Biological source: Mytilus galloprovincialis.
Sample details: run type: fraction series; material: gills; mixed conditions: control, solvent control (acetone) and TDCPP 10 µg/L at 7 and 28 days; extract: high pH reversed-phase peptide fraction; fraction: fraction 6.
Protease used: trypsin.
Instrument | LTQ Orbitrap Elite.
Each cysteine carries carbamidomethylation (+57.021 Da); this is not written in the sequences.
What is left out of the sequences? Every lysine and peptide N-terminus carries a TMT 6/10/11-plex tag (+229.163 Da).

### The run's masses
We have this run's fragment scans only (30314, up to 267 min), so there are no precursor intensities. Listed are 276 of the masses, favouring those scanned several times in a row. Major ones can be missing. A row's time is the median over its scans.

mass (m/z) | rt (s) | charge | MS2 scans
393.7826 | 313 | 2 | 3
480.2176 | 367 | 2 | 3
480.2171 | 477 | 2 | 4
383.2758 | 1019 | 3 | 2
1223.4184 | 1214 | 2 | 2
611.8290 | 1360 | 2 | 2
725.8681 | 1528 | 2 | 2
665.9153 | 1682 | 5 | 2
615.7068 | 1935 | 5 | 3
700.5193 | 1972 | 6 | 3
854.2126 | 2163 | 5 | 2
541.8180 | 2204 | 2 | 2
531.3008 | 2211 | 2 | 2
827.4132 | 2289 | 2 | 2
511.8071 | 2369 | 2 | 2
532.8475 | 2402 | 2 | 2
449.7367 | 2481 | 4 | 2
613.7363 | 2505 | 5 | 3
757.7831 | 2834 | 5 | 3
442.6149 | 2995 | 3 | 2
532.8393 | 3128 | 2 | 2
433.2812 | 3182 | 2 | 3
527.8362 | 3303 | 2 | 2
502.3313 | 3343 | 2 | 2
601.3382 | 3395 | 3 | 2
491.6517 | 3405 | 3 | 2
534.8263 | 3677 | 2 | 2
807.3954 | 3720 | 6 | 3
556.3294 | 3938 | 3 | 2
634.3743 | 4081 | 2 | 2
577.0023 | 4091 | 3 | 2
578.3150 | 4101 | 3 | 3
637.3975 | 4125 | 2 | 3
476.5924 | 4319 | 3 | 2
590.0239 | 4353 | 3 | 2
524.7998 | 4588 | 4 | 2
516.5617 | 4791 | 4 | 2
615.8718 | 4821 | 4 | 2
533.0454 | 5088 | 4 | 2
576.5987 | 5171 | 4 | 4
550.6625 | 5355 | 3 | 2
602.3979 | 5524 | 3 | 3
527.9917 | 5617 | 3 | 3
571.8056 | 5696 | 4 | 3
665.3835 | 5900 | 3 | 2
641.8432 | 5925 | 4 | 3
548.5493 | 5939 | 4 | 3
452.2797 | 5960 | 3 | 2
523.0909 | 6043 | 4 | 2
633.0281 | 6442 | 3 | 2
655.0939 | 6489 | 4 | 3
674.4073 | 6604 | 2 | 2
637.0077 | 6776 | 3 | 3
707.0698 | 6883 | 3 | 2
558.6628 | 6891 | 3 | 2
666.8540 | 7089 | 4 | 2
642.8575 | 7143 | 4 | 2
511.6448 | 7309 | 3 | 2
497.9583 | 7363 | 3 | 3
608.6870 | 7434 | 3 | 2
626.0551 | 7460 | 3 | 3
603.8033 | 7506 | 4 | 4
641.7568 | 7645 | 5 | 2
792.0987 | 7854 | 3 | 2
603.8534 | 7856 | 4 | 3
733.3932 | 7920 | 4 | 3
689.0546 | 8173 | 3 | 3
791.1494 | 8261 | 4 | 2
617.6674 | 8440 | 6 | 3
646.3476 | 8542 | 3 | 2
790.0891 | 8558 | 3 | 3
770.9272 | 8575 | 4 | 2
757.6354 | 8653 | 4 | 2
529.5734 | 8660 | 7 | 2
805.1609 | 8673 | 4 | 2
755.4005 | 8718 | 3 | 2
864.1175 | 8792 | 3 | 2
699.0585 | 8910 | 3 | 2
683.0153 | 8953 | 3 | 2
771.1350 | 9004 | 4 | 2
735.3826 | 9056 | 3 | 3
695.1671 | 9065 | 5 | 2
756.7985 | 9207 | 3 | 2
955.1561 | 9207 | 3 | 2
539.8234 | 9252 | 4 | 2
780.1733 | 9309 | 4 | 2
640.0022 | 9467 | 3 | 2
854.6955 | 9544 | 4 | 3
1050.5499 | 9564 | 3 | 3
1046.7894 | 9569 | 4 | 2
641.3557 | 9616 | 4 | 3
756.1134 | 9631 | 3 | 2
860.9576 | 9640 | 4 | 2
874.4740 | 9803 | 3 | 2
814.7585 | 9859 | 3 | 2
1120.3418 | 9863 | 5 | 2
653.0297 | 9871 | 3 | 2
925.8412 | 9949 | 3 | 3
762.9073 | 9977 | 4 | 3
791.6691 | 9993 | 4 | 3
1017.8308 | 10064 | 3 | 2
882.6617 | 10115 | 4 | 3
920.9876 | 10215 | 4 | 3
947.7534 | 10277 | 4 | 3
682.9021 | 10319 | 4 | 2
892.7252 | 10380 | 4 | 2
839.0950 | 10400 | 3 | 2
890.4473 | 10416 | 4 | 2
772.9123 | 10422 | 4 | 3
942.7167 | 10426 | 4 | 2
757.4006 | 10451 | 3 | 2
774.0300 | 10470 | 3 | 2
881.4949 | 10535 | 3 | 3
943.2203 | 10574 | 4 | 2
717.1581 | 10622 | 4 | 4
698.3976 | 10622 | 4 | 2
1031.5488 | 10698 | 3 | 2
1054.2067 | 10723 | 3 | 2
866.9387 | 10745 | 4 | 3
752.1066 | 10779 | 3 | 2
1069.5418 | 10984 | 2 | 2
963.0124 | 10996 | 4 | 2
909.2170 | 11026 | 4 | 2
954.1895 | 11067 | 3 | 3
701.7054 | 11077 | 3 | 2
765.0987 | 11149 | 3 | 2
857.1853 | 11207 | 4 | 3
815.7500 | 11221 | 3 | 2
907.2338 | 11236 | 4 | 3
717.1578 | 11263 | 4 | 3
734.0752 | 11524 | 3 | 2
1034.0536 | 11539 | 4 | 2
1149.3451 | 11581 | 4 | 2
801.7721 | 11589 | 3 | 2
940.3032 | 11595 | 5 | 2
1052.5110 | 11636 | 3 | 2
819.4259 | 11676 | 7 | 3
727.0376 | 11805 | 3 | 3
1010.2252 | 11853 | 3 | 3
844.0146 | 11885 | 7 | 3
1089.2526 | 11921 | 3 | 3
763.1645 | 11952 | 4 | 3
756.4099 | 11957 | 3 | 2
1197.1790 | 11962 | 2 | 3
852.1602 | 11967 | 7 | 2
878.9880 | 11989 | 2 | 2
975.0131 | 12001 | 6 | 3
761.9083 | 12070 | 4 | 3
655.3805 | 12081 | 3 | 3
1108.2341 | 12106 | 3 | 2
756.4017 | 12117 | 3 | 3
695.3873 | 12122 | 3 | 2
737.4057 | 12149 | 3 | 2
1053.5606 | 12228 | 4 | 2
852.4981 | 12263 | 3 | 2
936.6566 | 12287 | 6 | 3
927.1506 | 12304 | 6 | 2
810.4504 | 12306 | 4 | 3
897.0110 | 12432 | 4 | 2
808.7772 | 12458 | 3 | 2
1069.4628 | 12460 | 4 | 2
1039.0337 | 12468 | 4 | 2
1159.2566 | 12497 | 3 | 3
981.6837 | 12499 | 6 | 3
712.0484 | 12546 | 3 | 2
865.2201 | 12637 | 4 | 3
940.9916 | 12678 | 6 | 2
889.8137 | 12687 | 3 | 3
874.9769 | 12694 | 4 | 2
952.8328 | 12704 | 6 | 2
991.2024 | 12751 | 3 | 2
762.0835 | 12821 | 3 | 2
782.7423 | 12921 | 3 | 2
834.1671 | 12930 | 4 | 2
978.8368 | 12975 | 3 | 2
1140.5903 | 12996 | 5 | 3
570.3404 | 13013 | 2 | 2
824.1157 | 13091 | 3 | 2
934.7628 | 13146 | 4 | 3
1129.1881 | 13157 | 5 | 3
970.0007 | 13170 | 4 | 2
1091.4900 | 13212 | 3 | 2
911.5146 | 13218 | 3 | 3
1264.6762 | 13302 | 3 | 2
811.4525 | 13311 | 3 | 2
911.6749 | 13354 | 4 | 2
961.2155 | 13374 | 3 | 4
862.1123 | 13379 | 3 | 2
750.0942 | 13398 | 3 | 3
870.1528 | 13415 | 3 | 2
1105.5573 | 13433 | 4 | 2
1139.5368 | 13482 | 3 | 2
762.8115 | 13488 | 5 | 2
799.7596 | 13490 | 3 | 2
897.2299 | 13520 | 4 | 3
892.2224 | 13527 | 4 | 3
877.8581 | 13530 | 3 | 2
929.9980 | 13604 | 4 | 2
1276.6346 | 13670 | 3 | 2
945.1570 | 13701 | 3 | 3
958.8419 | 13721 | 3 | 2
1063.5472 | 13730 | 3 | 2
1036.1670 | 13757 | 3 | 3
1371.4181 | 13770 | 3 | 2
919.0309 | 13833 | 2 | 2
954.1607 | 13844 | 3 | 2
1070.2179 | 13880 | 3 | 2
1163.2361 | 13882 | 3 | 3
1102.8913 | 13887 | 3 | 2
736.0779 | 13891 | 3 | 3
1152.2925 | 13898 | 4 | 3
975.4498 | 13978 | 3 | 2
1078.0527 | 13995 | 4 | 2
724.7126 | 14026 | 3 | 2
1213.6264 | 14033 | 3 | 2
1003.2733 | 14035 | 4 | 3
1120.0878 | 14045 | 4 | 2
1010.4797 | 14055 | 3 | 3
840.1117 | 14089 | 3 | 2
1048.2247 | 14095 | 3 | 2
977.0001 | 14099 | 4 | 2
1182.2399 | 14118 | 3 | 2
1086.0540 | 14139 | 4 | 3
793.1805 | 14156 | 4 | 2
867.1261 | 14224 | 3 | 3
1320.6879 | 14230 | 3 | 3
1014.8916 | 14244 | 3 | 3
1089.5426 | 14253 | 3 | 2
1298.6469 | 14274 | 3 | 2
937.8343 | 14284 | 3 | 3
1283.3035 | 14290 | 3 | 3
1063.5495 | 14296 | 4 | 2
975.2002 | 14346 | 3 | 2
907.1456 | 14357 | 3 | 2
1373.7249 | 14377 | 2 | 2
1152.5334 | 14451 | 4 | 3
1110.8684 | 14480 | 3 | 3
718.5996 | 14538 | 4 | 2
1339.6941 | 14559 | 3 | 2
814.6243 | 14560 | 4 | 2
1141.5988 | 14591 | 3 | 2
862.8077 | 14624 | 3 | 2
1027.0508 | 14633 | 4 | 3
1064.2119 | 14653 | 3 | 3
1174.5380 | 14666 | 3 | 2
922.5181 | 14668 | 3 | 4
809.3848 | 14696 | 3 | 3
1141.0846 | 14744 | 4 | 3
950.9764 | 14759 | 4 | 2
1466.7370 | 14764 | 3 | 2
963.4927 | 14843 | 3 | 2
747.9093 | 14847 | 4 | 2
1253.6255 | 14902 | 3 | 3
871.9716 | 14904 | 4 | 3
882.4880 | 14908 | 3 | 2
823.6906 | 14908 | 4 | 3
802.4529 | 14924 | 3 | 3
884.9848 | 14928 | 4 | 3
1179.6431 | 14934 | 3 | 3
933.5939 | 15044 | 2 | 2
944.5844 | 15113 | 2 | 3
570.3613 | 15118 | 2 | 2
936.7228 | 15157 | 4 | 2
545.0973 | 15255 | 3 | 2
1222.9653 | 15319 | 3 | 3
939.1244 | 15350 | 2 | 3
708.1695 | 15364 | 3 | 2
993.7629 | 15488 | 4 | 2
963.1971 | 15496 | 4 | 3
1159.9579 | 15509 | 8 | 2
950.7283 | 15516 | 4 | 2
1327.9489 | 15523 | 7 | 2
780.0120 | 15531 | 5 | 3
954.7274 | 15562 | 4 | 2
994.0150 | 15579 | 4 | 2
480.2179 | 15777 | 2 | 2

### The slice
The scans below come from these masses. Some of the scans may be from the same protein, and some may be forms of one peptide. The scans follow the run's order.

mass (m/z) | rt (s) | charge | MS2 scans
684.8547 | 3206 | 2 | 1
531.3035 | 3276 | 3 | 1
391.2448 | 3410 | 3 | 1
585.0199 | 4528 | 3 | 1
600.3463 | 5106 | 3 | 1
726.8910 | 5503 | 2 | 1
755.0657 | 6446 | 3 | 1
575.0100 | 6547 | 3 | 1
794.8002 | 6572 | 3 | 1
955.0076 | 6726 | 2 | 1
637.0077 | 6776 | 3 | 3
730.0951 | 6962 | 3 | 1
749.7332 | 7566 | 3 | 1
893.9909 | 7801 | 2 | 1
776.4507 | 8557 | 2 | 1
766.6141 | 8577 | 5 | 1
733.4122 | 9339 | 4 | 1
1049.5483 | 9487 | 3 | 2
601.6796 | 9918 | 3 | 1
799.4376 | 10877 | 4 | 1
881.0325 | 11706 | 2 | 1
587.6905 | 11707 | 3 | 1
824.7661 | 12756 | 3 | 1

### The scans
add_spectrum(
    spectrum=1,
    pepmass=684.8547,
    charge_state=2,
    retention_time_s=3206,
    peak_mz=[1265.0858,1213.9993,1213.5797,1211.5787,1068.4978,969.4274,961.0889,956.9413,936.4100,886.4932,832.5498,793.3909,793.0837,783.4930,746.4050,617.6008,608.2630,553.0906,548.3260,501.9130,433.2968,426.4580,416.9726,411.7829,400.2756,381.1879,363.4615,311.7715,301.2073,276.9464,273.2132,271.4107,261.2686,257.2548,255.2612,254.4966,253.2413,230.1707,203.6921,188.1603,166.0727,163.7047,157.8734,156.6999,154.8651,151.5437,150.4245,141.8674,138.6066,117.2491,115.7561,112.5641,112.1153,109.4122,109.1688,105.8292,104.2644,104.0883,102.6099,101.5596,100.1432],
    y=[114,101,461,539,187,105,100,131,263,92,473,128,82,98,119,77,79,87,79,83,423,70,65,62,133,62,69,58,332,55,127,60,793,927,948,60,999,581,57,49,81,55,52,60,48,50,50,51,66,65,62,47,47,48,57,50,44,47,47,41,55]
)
Annotated peaks: 230.1707: whole tag; 273.2132: a1; 301.2073: b1; 400.2756: b2; 433.2968: y2; 548.3260: y3; 936.4100: b6; 969.4274: y6; 1068.4978: y7
Proposed peptide: AVCCTDGK (95%)
From: Granulins domain-containing protein (MGAL_10B073416, A0A8B6EV71)

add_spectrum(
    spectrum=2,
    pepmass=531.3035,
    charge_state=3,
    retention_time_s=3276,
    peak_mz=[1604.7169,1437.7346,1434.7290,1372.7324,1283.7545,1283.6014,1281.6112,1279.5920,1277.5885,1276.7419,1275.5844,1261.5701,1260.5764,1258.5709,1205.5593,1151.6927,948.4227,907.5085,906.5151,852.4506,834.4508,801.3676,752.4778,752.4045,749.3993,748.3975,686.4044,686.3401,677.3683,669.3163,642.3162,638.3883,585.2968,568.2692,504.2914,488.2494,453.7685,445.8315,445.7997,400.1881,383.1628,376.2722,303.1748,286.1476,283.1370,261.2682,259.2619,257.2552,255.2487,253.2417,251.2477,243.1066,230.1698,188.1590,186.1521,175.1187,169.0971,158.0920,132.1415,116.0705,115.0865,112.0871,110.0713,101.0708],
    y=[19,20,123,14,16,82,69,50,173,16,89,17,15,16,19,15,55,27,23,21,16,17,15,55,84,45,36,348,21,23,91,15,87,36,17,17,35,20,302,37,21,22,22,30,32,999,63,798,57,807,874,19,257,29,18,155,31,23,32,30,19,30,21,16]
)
Annotated peaks: 158.0920: y1-NH3; 175.1187: y1; 286.1476: y2-NH3; 303.1748: y2; 400.1881: y3-NH3; 453.7685: b4++; 488.2494: y4; 504.2914: b5++; 568.2692: y5-NH3; 585.2968: y5; 669.3163: y6-NH3; 686.3401: y6; 801.3676: y7
Proposed peptide: GKFDTPANQR (90%)
From: Nucleolin (MGAL_10B010794, A0A8B6CDF0)

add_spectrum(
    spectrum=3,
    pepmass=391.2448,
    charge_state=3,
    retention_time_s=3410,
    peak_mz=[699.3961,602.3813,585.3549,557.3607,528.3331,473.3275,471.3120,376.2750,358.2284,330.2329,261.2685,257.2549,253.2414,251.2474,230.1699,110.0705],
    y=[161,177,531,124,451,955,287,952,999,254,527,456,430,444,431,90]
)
Annotated peaks: 230.1699: whole tag; 330.2329: a1; 358.2284: b1; 376.2750: y1; 471.3120: b2; 473.3275: y2; 528.3331: b3; 557.3607: a4; 585.3549: b4; 699.3961: b5
Proposed peptide: QLGGNPK (99%)
From: Dyp-type peroxidase C-terminal domain-containing protein (MGAL_10B038734, A0A8B6GYJ9)

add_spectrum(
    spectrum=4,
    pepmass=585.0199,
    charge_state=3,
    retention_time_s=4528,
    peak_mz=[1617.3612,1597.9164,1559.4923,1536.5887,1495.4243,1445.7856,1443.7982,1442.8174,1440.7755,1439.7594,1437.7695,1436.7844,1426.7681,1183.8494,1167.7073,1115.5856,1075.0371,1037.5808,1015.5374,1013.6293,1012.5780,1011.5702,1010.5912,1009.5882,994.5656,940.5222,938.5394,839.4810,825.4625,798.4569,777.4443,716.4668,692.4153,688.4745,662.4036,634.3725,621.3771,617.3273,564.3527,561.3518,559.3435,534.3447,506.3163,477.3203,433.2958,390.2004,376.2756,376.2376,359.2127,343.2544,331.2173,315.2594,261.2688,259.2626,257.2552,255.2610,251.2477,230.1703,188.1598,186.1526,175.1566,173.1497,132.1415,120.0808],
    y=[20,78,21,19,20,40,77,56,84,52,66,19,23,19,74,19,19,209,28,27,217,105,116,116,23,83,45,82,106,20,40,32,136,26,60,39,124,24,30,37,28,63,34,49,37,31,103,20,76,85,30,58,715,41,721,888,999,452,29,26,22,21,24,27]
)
Annotated peaks: 120.0808: imm(F); 230.1703: whole tag; 331.2173: a1; 359.2127: b1; 376.2756: y1; 477.3203: y2; 564.3527: y3; 621.3771: y4; 688.4745: a2; 692.4153: y5; 716.4668: b2; 839.4810: y6; 940.5222: y7; 1037.5808: y8
Proposed peptide: EKPTFAGSTK (90%)
From: Peroxin-19 (MGAL_10B046529, A0A8B6H8H9)

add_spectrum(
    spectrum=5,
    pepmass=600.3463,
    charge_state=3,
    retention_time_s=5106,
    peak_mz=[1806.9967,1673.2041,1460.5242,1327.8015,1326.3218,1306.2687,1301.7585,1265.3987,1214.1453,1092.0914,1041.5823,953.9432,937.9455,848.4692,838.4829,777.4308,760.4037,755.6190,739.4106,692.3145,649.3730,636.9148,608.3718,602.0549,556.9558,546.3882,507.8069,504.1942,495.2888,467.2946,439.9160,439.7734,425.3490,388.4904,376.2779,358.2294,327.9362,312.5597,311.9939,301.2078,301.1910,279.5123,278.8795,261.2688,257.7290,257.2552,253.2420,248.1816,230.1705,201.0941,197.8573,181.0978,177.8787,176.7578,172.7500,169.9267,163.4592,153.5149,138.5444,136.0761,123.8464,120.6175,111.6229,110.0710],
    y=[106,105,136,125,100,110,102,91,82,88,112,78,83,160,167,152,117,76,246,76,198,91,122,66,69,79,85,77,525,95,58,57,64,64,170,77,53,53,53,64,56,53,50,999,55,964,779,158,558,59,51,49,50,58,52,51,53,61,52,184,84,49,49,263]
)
Annotated peaks: 110.0710: imm(H); 230.1705: whole tag; 358.2294: b1; 376.2779: y1; 467.2946: a2; 495.2888: b2; 608.3718: b3; 649.3730: y4; 739.4106: b4; 760.4037: y5-NH3; 777.4308: y5; 838.4829: b5; 848.4692: y6
Proposed peptide: QHIMVLAQGSEK (99%)
From: Kynurenine formamidase (MGAL_10B078073, A0A8B6HD51)

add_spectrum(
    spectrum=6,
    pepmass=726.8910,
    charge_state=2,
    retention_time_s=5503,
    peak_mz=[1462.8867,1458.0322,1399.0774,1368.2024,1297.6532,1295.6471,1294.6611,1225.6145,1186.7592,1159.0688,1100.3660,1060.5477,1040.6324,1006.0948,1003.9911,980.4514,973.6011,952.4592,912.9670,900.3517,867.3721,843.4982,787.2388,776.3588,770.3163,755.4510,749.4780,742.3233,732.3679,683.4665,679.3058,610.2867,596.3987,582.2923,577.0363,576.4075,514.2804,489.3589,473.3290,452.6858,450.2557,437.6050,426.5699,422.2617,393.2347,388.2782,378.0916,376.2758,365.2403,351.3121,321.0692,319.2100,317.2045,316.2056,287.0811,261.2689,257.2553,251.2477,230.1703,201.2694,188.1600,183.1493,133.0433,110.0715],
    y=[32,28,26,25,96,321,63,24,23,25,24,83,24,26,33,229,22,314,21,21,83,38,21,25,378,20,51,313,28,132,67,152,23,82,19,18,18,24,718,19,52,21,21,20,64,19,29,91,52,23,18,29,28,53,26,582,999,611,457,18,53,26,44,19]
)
Annotated peaks: 133.0433: imm(C(cam)); 230.1703: whole tag; 365.2403: a1; 376.2758: y1; 378.0916: int. GCC; 393.2347: b1; 422.2617: a2; 450.2557: b2; 473.3290: y2; 582.2923: a3; 610.2867: b3; 683.4665: y4; 742.3233: a4; 770.3163: b4; 843.4982: y5; 867.3721: b5; 952.4592: a6; 980.4514: b6; 1060.5477: y7
Proposed peptide: YGCCPIPK (50%); else YGCCPLPK (50%)
These differ only by I and L, which have the same mass.
From: Granulins domain-containing protein (MGAL_10B073416, A0A8B6EV71)

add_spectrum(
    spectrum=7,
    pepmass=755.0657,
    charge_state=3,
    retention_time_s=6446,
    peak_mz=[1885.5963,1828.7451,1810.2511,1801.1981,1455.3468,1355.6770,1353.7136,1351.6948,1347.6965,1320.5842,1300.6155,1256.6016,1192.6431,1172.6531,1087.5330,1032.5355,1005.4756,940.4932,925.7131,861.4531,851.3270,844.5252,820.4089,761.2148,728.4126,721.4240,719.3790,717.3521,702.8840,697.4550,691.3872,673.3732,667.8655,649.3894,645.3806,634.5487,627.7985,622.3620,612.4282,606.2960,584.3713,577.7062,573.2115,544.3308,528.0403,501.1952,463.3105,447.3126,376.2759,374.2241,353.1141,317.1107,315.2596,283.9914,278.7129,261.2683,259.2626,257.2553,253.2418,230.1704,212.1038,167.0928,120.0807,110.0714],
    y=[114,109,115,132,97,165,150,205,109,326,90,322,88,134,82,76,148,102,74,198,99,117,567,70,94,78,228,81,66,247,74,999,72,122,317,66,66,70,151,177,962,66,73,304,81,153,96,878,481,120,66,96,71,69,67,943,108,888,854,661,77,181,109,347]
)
Annotated peaks: 110.0714: imm(H); 120.0807: imm(F); 230.1704: whole tag; 317.1107: int. SGGD; 374.2241: b2; 376.2759: y1; 447.3126: y2; 501.1952: int. PSSGGD; 544.3308: b4; 584.3713: y3; 645.3806: a5; 673.3732: b5; 697.4550: y4; 820.4089: b6; 844.5252: y5; 940.4932: b8-CH4SO; 1172.6531: y9; 1256.6016: b12-CH4SO; 1320.5842: b12
Proposed peptide: GSLGEM(ox)PSSGGDVFIHAK (99%)
From: Dyp-type peroxidase C-terminal domain-containing protein (MGAL_10B038734, A0A8B6GYJ9)

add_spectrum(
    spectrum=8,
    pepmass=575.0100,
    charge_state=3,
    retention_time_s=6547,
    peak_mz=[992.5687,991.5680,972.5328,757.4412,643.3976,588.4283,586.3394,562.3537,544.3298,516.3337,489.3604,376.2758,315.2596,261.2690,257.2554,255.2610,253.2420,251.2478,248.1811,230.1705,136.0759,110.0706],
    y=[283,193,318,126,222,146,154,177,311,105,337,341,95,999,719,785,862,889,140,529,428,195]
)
Annotated peaks: 136.0759: imm(Y); 230.1705: whole tag; 376.2758: y1; 489.3604: y2; 516.3337: a3; 544.3298: b3; 588.4283: y3; 643.3976: b4; 757.4412: b6; 972.5328: b8
Proposed peptide: SQVVGGTNYVIK (99%)
From: Cystatin domain-containing protein (MGAL_10B004860, A0A8B6CU16)

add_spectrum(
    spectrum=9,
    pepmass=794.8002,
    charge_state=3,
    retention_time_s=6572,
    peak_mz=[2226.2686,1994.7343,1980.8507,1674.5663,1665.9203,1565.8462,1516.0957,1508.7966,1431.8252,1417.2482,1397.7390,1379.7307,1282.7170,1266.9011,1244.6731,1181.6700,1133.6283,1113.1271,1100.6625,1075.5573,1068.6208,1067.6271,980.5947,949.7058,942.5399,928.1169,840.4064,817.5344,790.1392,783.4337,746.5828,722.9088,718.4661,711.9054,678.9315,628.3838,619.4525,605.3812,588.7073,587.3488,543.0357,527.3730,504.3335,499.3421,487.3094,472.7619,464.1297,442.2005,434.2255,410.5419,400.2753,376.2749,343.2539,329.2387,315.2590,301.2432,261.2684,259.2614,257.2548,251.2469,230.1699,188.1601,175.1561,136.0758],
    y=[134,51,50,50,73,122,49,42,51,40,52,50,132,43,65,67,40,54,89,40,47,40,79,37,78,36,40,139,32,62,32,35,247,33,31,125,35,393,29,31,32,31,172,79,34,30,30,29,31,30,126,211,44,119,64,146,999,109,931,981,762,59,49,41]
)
Annotated peaks: 136.0758: imm(Y); 230.1699: whole tag; 301.2432: a1; 329.2387: b1; 376.2749: y1; 400.2753: b2; 487.3094: y2-NH3; 499.3421: b3; 504.3335: y2; 605.3812: y3; 628.3838: b4; 718.4661: y4; 783.4337: b11++; 817.5344: y5; 980.5947: y6; 1067.6271: y7; 1100.6625: b6; 1181.6700: y9; 1282.7170: y10; 1379.7307: y11-H2O; 1397.7390: y11; 1565.8462: b11
Proposed peptide: VAVEKDTGGSYVITQK (99%)
From: Dyp-type peroxidase C-terminal domain-containing protein (MGAL_10B038734, A0A8B6GYJ9)

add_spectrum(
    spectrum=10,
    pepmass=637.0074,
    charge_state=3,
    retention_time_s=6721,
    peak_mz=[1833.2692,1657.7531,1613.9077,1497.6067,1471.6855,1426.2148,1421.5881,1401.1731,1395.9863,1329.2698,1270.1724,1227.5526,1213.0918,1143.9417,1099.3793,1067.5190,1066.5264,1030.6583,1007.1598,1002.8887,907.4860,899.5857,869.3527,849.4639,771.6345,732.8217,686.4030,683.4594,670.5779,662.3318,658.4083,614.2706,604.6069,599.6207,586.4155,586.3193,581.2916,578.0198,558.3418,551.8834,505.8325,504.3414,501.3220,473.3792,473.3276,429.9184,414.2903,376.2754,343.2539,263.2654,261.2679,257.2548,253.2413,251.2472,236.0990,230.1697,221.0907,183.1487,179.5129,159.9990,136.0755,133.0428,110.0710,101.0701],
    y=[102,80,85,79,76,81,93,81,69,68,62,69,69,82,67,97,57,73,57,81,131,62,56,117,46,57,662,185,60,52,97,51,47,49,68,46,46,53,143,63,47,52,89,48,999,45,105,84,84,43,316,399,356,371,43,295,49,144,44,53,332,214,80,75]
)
Annotated peaks: 101.0701: imm(Q); 133.0428: imm(C(cam)); 136.0755: imm(Y); 230.1697: whole tag; 343.2539: b1; 376.2754: y1; 414.2903: b2; 473.3276: y2; 501.3220: b3; 558.3418: b4; 586.4155: y3; 658.4083: a5; 683.4594: y4; 686.4030: b5; 849.4639: b6; 1066.5264: b8
Proposed peptide: LASGQYGCCPIPK (99%)
From: Granulins domain-containing protein (MGAL_10B073416, A0A8B6EV71)

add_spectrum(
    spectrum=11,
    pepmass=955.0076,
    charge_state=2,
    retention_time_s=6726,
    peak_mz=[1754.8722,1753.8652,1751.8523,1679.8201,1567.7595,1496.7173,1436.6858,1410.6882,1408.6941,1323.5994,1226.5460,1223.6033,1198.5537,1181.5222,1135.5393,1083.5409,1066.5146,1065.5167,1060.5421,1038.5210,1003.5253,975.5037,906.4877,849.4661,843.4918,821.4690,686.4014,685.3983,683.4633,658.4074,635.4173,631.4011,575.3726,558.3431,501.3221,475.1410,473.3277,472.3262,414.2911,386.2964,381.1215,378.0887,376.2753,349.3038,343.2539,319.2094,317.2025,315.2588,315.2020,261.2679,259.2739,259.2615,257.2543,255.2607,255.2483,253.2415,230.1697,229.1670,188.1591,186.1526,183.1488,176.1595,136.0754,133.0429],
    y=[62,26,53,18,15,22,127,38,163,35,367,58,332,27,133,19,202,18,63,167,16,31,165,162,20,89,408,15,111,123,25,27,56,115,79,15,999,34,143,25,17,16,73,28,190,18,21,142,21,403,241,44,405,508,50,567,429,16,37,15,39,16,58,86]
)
The same neutral mass as scan 10, in a different charge state and at about the same time. The peaks in common include that scan's b3, b4, b5, b6, b8, y1, y2 and y4.
Annotated peaks: 133.0429: imm(C(cam)); 136.0754: imm(Y); 230.1697: whole tag; 315.2588: a1; 343.2539: b1; 376.2753: y1; 378.0887: int. GCC; 381.1215: int. YGC; 386.2964: a2; 414.2911: b2; 473.3277: y2; 475.1410: int. GCCP; 501.3221: b3; 558.3431: b4; 658.4074: a5; 683.4633: y4; 686.4014: b5; 821.4690: a6; 843.4918: y5; 849.4661: b6; 906.4877: b7; 1003.5253: y6; 1038.5210: a8; 1060.5421: y7; 1066.5146: b8; 1198.5537: a9; 1223.6033: y8; 1226.5460: b9; 1323.5994: b10; 1408.6941: y10; 1436.6858: b11
Proposed peptide: LASGQYGCCPIPK (99%)
From: Granulins domain-containing protein (MGAL_10B073416, A0A8B6EV71)

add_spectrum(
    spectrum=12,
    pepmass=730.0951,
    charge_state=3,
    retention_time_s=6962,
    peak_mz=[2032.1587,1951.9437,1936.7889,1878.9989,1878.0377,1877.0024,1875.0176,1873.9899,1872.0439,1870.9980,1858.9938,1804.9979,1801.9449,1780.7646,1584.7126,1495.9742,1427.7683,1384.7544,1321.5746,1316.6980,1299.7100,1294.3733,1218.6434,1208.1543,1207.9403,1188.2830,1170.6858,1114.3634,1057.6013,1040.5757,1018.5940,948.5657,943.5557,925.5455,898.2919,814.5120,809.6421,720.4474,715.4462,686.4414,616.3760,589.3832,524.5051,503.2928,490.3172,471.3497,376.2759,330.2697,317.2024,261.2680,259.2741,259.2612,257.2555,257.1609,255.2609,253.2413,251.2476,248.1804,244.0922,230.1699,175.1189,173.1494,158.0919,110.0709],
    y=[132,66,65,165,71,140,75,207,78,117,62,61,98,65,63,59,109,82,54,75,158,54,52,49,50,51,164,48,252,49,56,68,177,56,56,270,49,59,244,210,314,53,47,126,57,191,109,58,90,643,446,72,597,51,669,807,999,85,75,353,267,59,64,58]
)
Annotated peaks: 158.0919: y1-NH3; 175.1189: y1; 230.1699: whole tag; 257.1609: y2-NH3; 317.2024: b1; 503.2928: y5; 616.3760: y6; 715.4462: y7; 814.5120: y8; 925.5455: y9-H2O; 943.5557: y9; 1018.5940: b5; 1040.5757: y10-NH3; 1057.6013: y10; 1170.6858: y11; 1299.7100: y12; 1427.7683: y13
Proposed peptide: SSKQELNEVVIASAVR (99%)
From: acetyl-CoA C-acetyltransferase (MGAL_10B000236, A0A8B6D2J5)

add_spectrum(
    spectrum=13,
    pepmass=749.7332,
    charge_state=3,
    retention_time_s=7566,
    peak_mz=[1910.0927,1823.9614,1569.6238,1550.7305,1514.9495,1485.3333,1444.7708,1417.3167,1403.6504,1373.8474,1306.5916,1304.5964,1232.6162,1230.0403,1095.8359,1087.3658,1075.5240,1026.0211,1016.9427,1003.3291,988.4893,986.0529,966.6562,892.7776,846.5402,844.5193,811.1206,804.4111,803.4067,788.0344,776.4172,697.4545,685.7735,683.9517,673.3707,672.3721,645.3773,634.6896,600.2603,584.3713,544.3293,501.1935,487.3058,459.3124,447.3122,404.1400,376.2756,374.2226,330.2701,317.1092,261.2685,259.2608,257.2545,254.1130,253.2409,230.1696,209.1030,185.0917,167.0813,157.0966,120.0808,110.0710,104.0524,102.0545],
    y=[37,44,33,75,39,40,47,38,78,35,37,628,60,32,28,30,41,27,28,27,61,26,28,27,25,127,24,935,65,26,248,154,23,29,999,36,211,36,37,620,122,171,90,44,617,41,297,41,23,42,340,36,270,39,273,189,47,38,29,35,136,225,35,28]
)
Compared with scan 7, the neutral mass is about 16.00 Da lighter. The peaks in common include scan 7's b2, b4, b5, y1, y2, y3, y4 and y5. Shifted by that mass: scan 7's b6 to 804.4111, b12 to 1304.5964.
Annotated peaks: 102.0545: imm(E); 104.0524: imm(M); 110.0710: imm(H); 120.0808: imm(F); 157.0966: int. PS-CO; 167.0813: int. PS-H2O; 185.0917: int. PS; 209.1030: int. HA; 230.1696: whole tag; 317.1092: int. SGGD; 374.2226: b2; 376.2756: y1; 447.3122: y2; 459.3124: a3; 487.3058: b3; 501.1935: int. PSSGGD; 544.3293: b4; 584.3713: y3; 645.3773: a5; 673.3707: b5; 697.4545: y4; 776.4172: a6; 804.4111: b6; 844.5193: y5; 988.4893: b8; 1075.5240: b9; 1304.5964: b12; 1550.7305: b14
Proposed peptide: GSLGEMPSSGGDVFIHAK (99%)
From: Dyp-type peroxidase C-terminal domain-containing protein (MGAL_10B038734, A0A8B6GYJ9)

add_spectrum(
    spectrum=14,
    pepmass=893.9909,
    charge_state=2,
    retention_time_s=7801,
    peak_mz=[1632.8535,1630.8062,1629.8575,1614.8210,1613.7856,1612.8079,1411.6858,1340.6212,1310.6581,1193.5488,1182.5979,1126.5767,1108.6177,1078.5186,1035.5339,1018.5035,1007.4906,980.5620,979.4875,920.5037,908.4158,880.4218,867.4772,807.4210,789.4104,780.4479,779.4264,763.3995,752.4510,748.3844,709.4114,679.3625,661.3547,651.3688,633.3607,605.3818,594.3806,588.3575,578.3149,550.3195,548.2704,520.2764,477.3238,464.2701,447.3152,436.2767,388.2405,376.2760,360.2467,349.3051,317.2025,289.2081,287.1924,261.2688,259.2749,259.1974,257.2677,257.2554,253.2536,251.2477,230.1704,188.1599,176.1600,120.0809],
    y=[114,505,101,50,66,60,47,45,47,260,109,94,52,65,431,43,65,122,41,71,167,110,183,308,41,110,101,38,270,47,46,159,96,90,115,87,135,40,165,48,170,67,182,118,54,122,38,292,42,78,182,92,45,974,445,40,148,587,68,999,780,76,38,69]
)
Annotated peaks: 120.0809: imm(F); 230.1704: whole tag; 289.2081: a1; 317.2025: b1; 376.2760: y1; 436.2767: a2; 464.2701: b2; 477.3238: y2; 550.3195: a3; 578.3149: b3; 588.3575: y3-NH3; 605.3818: y3; 651.3688: a4; 661.3547: b4-H2O; 679.3625: b4; 752.4510: y4; 779.4264: a5; 789.4104: b5-H2O; 807.4210: b5; 867.4772: y5; 920.5037: b6; 980.5620: y6; 1018.5035: b7-NH3; 1035.5339: b7; 1108.6177: y7; 1182.5979: b8; 1310.6581: b9
Proposed peptide: SFNTQIDFQTK (99%)
From: Nucleolin (MGAL_10B010794, A0A8B6CDF0)

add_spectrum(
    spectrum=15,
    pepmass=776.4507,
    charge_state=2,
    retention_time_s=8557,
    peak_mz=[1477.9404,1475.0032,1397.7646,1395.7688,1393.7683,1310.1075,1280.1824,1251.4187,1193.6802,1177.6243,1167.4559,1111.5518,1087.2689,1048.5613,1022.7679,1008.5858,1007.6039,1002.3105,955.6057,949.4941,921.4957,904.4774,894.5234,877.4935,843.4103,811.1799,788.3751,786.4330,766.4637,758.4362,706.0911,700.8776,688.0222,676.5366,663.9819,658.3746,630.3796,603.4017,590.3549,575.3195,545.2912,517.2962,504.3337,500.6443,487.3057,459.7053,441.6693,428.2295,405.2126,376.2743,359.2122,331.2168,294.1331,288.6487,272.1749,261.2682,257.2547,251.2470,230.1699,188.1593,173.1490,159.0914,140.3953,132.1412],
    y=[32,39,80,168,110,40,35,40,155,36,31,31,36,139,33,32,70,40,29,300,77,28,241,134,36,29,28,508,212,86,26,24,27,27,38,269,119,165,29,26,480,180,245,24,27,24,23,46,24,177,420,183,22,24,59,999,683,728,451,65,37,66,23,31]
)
Annotated peaks: 159.0914: imm(W); 230.1699: whole tag; 331.2168: a1; 359.2122: b1; 376.2743: y1; 405.2126: int. IQY; 428.2295: int. WIQ; 487.3057: y2-NH3; 504.3337: y2; 517.2962: a2; 545.2912: b2; 603.4017: y3; 630.3796: a3; 658.3746: b3; 758.4362: a4; 766.4637: y4; 786.4330: b4; 877.4935: y5-NH3; 894.5234: y5; 921.4957: a5; 949.4941: b5; 1007.6039: y6; 1048.5613: b6; 1193.6802: y7
Proposed peptide: EWIQYVQK (99%)
From: Reticulocalbin-3 (MGAL_10B092212B, A0A8B6GTM1)

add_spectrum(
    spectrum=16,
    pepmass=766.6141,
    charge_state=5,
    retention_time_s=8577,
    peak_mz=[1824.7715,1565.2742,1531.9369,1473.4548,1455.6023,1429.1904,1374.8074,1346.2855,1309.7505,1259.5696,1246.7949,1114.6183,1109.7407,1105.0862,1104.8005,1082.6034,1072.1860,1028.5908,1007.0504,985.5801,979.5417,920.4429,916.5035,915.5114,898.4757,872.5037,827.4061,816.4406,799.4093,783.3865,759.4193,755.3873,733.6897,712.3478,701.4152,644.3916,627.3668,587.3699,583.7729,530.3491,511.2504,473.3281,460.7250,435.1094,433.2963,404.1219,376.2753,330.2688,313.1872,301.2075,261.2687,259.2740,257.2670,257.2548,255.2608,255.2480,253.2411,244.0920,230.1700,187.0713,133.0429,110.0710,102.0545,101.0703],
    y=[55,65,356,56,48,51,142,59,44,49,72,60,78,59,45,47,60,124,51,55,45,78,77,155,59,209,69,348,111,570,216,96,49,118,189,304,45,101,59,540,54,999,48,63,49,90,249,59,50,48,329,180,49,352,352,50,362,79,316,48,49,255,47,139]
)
Annotated peaks: 101.0703: imm(Q); 102.0545: imm(E); 110.0710: imm(H); 133.0429: imm(C(cam)); 230.1700: whole tag; 244.0920: int. GGE; 301.2075: b1; 313.1872: int. LQA; 376.2753: y1; 404.1219: int. CGGE; 473.3281: y2; 587.3699: y3; 701.4152: y4; 799.4093: y5-NH3; 816.4406: y5; 898.4757: y6-NH3; 915.5114: y6; 979.5417: b14++; 1028.5908: y7; 1082.6034: y8-NH3; 1109.7407: b6; 1246.7949: b7
Proposed peptide: AKPQILHGGWGPEQQCGGELQALVDNNPK (90%)
From: Cystatin domain-containing protein (MGAL_10B004860, A0A8B6CU16)

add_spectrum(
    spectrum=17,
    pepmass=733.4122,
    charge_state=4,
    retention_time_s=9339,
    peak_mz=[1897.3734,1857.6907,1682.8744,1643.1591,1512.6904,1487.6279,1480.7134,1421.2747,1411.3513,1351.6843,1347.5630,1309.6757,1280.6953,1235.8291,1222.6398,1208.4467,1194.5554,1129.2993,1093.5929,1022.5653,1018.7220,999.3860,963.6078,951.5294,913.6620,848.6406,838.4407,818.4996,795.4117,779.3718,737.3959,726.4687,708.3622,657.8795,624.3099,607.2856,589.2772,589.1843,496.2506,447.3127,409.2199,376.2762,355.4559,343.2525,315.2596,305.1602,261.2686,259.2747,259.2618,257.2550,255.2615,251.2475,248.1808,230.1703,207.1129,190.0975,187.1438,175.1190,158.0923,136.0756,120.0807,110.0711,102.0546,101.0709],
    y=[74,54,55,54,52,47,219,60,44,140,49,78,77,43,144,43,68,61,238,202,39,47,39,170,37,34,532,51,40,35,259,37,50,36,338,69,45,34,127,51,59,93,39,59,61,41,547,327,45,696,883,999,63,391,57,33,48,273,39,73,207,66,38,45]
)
Annotated peaks: 101.0709: imm(Q); 102.0546: imm(E); 120.0807: imm(F); 158.0923: y1-NH3; 175.1190: y1; 230.1703: whole tag; 305.1602: y2-NH3; 409.2199: y3; 496.2506: y4; 607.2856: y5-NH3; 624.3099: y5; 737.3959: y6; 838.4407: y7; 951.5294: y8; 1022.5653: y9; 1093.5929: y10; 1222.6398: y11; 1351.6843: y12; 1480.7134: y13
Proposed peptide: KFEVMKEEEAALTIQSSFR (99%)
From: Peroxin-19 (MGAL_10B046529, A0A8B6H8H9)

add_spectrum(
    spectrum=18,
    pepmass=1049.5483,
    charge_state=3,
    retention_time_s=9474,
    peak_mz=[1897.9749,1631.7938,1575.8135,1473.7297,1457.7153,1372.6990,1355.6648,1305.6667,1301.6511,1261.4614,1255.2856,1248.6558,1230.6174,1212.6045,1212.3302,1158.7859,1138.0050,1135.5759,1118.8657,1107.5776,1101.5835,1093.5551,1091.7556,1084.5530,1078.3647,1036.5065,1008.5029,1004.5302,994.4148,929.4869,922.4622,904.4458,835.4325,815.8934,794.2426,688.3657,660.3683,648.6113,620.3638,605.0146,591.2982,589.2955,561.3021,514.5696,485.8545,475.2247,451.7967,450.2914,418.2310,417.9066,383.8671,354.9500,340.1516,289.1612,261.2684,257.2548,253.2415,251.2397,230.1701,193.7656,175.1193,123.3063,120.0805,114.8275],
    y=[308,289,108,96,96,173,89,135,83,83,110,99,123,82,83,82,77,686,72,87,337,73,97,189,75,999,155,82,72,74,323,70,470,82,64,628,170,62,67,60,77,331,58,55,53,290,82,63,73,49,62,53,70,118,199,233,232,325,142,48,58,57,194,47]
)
Annotated peaks: 120.0805: imm(F); 175.1193: y1; 230.1701: whole tag; 289.1612: y2; 418.2310: b2; 475.2247: y4; 561.3021: a4; 589.2955: b4; 660.3683: a5; 688.3657: b5; 835.4325: b6; 904.4458: b7-H2O; 922.4622: b7; 1004.5302: y7; 1036.5065: b8; 1084.5530: y8-NH3; 1101.5835: y8; 1107.5776: a9; 1135.5759: b9; 1212.6045: y9-H2O; 1230.6174: y9; 1248.6558: b10; 1301.6511: y10; 1355.6648: y11-NH3; 1372.6990: y11
Proposed peptide: GMGNVFSNVIGPIGTTAAEPGKDGENR (99%)
From: Peroxin-19 (MGAL_10B046529, A0A8B6H8H9)

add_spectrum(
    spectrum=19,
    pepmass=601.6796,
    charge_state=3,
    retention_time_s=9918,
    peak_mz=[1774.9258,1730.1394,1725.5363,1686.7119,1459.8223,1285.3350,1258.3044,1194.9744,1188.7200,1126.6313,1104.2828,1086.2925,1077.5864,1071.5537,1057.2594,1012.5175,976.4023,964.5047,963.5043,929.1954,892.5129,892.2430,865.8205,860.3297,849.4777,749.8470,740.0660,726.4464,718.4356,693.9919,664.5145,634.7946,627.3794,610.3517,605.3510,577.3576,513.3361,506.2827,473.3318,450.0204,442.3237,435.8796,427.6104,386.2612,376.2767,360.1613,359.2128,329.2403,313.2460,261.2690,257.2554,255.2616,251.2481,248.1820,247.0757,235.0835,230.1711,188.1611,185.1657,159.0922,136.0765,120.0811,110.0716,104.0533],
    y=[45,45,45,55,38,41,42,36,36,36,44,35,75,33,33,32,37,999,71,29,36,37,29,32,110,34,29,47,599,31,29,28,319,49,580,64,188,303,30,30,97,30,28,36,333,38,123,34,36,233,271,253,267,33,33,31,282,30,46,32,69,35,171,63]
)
Annotated peaks: 104.0533: imm(M); 110.0716: imm(H); 120.0811: imm(F); 230.1711: whole tag; 247.0757: int. MD; 359.2128: b1; 360.1613: int. LMD; 376.2767: y1; 506.2827: b2; 513.3361: y2; 577.3576: a3; 605.3510: b3; 610.3517: y3-NH3; 627.3794: y3; 718.4356: b4; 726.4464: y4; 849.4777: b5; 964.5047: b6; 1077.5864: b7
Proposed peptide: EFVLMDLVNHK (99%)
From: Stress-activated protein kinase JNK (MGAL_10B091363, A0A8B6EIQ7)

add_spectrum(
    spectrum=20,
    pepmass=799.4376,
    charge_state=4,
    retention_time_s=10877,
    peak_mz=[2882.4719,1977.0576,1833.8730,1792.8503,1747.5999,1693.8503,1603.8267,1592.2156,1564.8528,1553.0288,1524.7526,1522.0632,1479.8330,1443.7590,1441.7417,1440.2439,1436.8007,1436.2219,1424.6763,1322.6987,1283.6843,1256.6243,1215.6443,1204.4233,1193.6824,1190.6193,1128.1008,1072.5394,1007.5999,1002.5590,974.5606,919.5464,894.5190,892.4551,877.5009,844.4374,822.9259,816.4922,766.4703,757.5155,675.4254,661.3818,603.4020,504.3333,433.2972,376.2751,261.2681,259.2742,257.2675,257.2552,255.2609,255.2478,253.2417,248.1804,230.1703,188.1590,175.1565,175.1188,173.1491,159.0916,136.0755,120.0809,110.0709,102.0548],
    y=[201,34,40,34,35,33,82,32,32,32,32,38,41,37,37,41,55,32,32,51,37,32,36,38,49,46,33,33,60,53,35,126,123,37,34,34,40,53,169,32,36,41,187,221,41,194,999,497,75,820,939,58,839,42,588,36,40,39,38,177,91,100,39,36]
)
Relative to scan 15, this peptide measures about 1642.83 Da heavier. Recurring here: that scan's y1, y2, y3, y4, y5, y6 and y7.
Annotated peaks: 102.0548: imm(E); 136.0755: imm(Y); 159.0916: imm(W); 230.1703: whole tag; 376.2751: y1; 504.3333: y2; 603.4020: y3; 766.4703: y4; 816.4922: b3; 877.5009: y5-NH3; 894.5190: y5; 974.5606: a5; 1002.5590: b5; 1007.5999: y6; 1193.6824: y7; 1603.8267: b10
Proposed peptide: NKDGEITEEELREWIQYVQK (99%)
From: Reticulocalbin-3 (MGAL_10B092212B, A0A8B6GTM1)

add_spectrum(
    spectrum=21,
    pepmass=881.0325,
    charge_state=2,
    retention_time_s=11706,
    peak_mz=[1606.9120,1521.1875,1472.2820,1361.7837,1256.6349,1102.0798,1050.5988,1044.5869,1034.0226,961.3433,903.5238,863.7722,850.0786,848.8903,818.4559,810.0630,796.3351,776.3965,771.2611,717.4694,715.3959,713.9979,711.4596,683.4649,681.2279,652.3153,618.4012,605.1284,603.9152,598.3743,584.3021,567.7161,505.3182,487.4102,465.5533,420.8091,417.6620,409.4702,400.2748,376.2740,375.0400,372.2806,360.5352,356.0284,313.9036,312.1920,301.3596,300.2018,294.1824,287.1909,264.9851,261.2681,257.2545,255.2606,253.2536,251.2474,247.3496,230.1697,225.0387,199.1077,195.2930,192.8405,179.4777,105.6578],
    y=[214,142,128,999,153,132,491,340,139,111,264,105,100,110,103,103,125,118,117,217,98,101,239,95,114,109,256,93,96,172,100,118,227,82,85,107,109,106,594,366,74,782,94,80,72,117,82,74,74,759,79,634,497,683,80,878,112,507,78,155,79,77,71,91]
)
Annotated peaks: 199.1077: int. PT; 230.1697: whole tag; 287.1909: b1; 294.1824: int. IPT-H2O; 312.1920: int. IPT; 372.2806: a2; 376.2740: y1; 400.2748: b2; 505.3182: y2; 598.3743: b4; 618.4012: y3; 683.4649: a5; 711.4596: b5; 717.4694: y4; 903.5238: y6; 1044.5869: b8; 1050.5988: y7; 1361.7837: y10
Proposed peptide: GIPTIFGEVLEK (99%)
From: VWFA domain-containing protein (MGAL_10B079265, A0A8B6FVB6)

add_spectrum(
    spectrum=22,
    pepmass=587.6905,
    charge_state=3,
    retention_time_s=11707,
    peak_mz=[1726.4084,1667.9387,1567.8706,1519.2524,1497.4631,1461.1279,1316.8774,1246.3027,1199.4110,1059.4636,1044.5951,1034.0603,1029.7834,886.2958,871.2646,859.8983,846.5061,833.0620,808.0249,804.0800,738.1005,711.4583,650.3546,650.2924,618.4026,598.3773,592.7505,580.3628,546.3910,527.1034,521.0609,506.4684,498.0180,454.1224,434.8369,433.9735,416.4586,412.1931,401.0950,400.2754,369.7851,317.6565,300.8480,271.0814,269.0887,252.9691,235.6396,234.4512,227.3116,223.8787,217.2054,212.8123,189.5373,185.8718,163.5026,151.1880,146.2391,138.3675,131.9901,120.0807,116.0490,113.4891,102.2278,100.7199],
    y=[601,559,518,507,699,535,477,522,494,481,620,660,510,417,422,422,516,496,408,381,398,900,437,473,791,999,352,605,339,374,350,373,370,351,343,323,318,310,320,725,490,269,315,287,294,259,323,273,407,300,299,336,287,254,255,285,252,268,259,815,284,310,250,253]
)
The same neutral mass as scan 21, at another charge and at about the same time. Shared peaks include that scan's b2, b4, b5, b8 and y3.
Annotated peaks: 120.0807: imm(F); 400.2754: b2; 580.3628: b4-H2O; 598.3773: b4; 618.4026: y3; 711.4583: b5; 846.5061: y5; 1044.5951: b8
Proposed peptide: GIPTIFGEVLEK (99%)
From: VWFA domain-containing protein (MGAL_10B079265, A0A8B6FVB6)

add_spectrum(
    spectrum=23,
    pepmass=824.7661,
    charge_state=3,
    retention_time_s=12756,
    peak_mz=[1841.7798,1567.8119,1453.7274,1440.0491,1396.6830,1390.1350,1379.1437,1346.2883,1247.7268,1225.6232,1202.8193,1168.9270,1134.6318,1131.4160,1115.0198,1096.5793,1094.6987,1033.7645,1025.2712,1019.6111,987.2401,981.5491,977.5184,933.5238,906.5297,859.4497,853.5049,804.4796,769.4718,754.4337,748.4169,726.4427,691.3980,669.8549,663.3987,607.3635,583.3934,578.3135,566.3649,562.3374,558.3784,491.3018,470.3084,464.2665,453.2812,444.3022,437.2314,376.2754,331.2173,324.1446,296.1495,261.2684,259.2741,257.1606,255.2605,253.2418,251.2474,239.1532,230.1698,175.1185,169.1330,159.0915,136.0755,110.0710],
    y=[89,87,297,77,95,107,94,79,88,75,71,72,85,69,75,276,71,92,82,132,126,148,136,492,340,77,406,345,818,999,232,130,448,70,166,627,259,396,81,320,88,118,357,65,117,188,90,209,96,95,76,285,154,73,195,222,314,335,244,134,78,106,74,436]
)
Annotated peaks: 159.0915: imm(W); 230.1698: whole tag; 376.2754: y1; 464.2665: b2; 491.3018: y2; 562.3374: y3; 578.3135: b3; 663.3987: a4; 691.3980: b4; 748.4169: y4; 804.4796: b5; 859.4497: y5-NH3; 933.5238: b6; 977.5184: y6; 1396.6830: b10
Proposed peptide: SFNILEFNSDVTQWADK (99%)
From: VWFA domain-containing protein (MGAL_10B079265, A0A8B6FVB6)
Likely also present: TLYFVQDELDLHWIPVVR/3 at m/z 824.79, with 175.1185: y1; 444.3022: b2; 470.3084: y4; 583.3934: y5; 607.3635: b3; 754.4337: b4; 769.4718: y6; 853.5049: b5; 906.5297: y7; 1019.6111: y8; 1096.5793: b7; 1134.6318: y9; 1225.6232: b8; 1247.7268: y10

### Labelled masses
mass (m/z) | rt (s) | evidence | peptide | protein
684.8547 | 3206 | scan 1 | AVCCTDGK | Granulins domain-containing protein (A0A8B6EV71)
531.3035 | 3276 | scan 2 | GKFDTPANQR | Nucleolin (A0A8B6CDF0)
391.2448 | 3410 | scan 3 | QLGGNPK | Dyp-type peroxidase C-terminal domain-containing protein (A0A8B6GYJ9)
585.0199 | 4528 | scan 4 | EKPTFAGSTK | Peroxin-19 (A0A8B6H8H9)
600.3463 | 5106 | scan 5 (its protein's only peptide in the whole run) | QHIMVLAQGSEK | Kynurenine formamidase (A0A8B6HD51) (rests on one peptide)
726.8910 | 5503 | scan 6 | YGCCPIPK (I or L uncertain) | Granulins domain-containing protein (A0A8B6EV71)
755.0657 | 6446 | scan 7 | GSLGEM(ox)PSSGGDVFIHAK | Dyp-type peroxidase C-terminal domain-containing protein (A0A8B6GYJ9)
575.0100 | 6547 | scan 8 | SQVVGGTNYVIK | Cystatin domain-containing protein (A0A8B6CU16)
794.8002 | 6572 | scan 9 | VAVEKDTGGSYVITQK | Dyp-type peroxidase C-terminal domain-containing protein (A0A8B6GYJ9)
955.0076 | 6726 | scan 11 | LASGQYGCCPIPK | Granulins domain-containing protein (A0A8B6EV71)
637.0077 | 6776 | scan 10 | LASGQYGCCPIPK | Granulins domain-containing protein (A0A8B6EV71)
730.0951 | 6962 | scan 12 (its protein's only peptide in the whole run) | SSKQELNEVVIASAVR | acetyl-CoA C-acetyltransferase (A0A8B6D2J5) (rests on one peptide)
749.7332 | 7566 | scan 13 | GSLGEMPSSGGDVFIHAK | Dyp-type peroxidase C-terminal domain-containing protein (A0A8B6GYJ9)
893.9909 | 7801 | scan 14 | SFNTQIDFQTK | Nucleolin (A0A8B6CDF0)
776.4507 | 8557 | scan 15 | EWIQYVQK | Reticulocalbin-3 (A0A8B6GTM1)
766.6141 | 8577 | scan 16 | AKPQILHGGWGPEQQCGGELQALVDNNPK | Cystatin domain-containing protein (A0A8B6CU16)
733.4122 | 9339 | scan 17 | KFEVMKEEEAALTIQSSFR | Peroxin-19 (A0A8B6H8H9)
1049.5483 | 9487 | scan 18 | GMGNVFSNVIGPIGTTAAEPGKDGENR | Peroxin-19 (A0A8B6H8H9)
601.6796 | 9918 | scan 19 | EFVLMDLVNHK | Stress-activated protein kinase JNK (A0A8B6EIQ7)
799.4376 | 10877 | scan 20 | NKDGEITEEELREWIQYVQK | Reticulocalbin-3 (A0A8B6GTM1)
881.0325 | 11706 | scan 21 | GIPTIFGEVLEK | VWFA domain-containing protein (A0A8B6FVB6)
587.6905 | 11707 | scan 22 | GIPTIFGEVLEK | VWFA domain-containing protein (A0A8B6FVB6)
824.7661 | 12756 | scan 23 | SFNILEFNSDVTQWADK | VWFA domain-containing protein (A0A8B6FVB6)

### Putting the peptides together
- Scans 1, 6, 10 and 11: 3 peptides of Granulins domain-containing protein (MGAL_10B073416, A0A8B6EV71). These scans cover residues 315-330 and 385-397 of its 1026 residues.
- Scans 2 and 14: 2 peptides of Nucleolin (MGAL_10B010794, A0A8B6CDF0). These scans cover residues 105-115 and 557-566 of its 837 residues.
- Scans 3, 7, 9 and 13: 3 peptides of Dyp-type peroxidase C-terminal domain-containing protein (MGAL_10B038734, A0A8B6GYJ9). These scans cover residues 149-155, 165-182 and 241-256 of its 385 residues.
- Scans 4, 17 and 18: 3 peptides of Peroxin-19 (MGAL_10B046529, A0A8B6H8H9). These scans cover residues 105-123, 540-549 and 609-635 of its 797 residues.
- Scans 8 and 16: 2 peptides of Cystatin domain-containing protein (MGAL_10B004860, A0A8B6CU16). These scans cover residues 7-35 and 58-69 of its 107 residues.
- Scans 15 and 20: 2 peptides of Reticulocalbin-3 (MGAL_10B092212B, A0A8B6GTM1). These scans cover residues 89-108 of its 320 residues.
- Scans 21, 22 and 23: 2 peptides of VWFA domain-containing protein (MGAL_10B079265, A0A8B6FVB6). These scans cover residues 10-21 and 59-75 of its 1072 residues.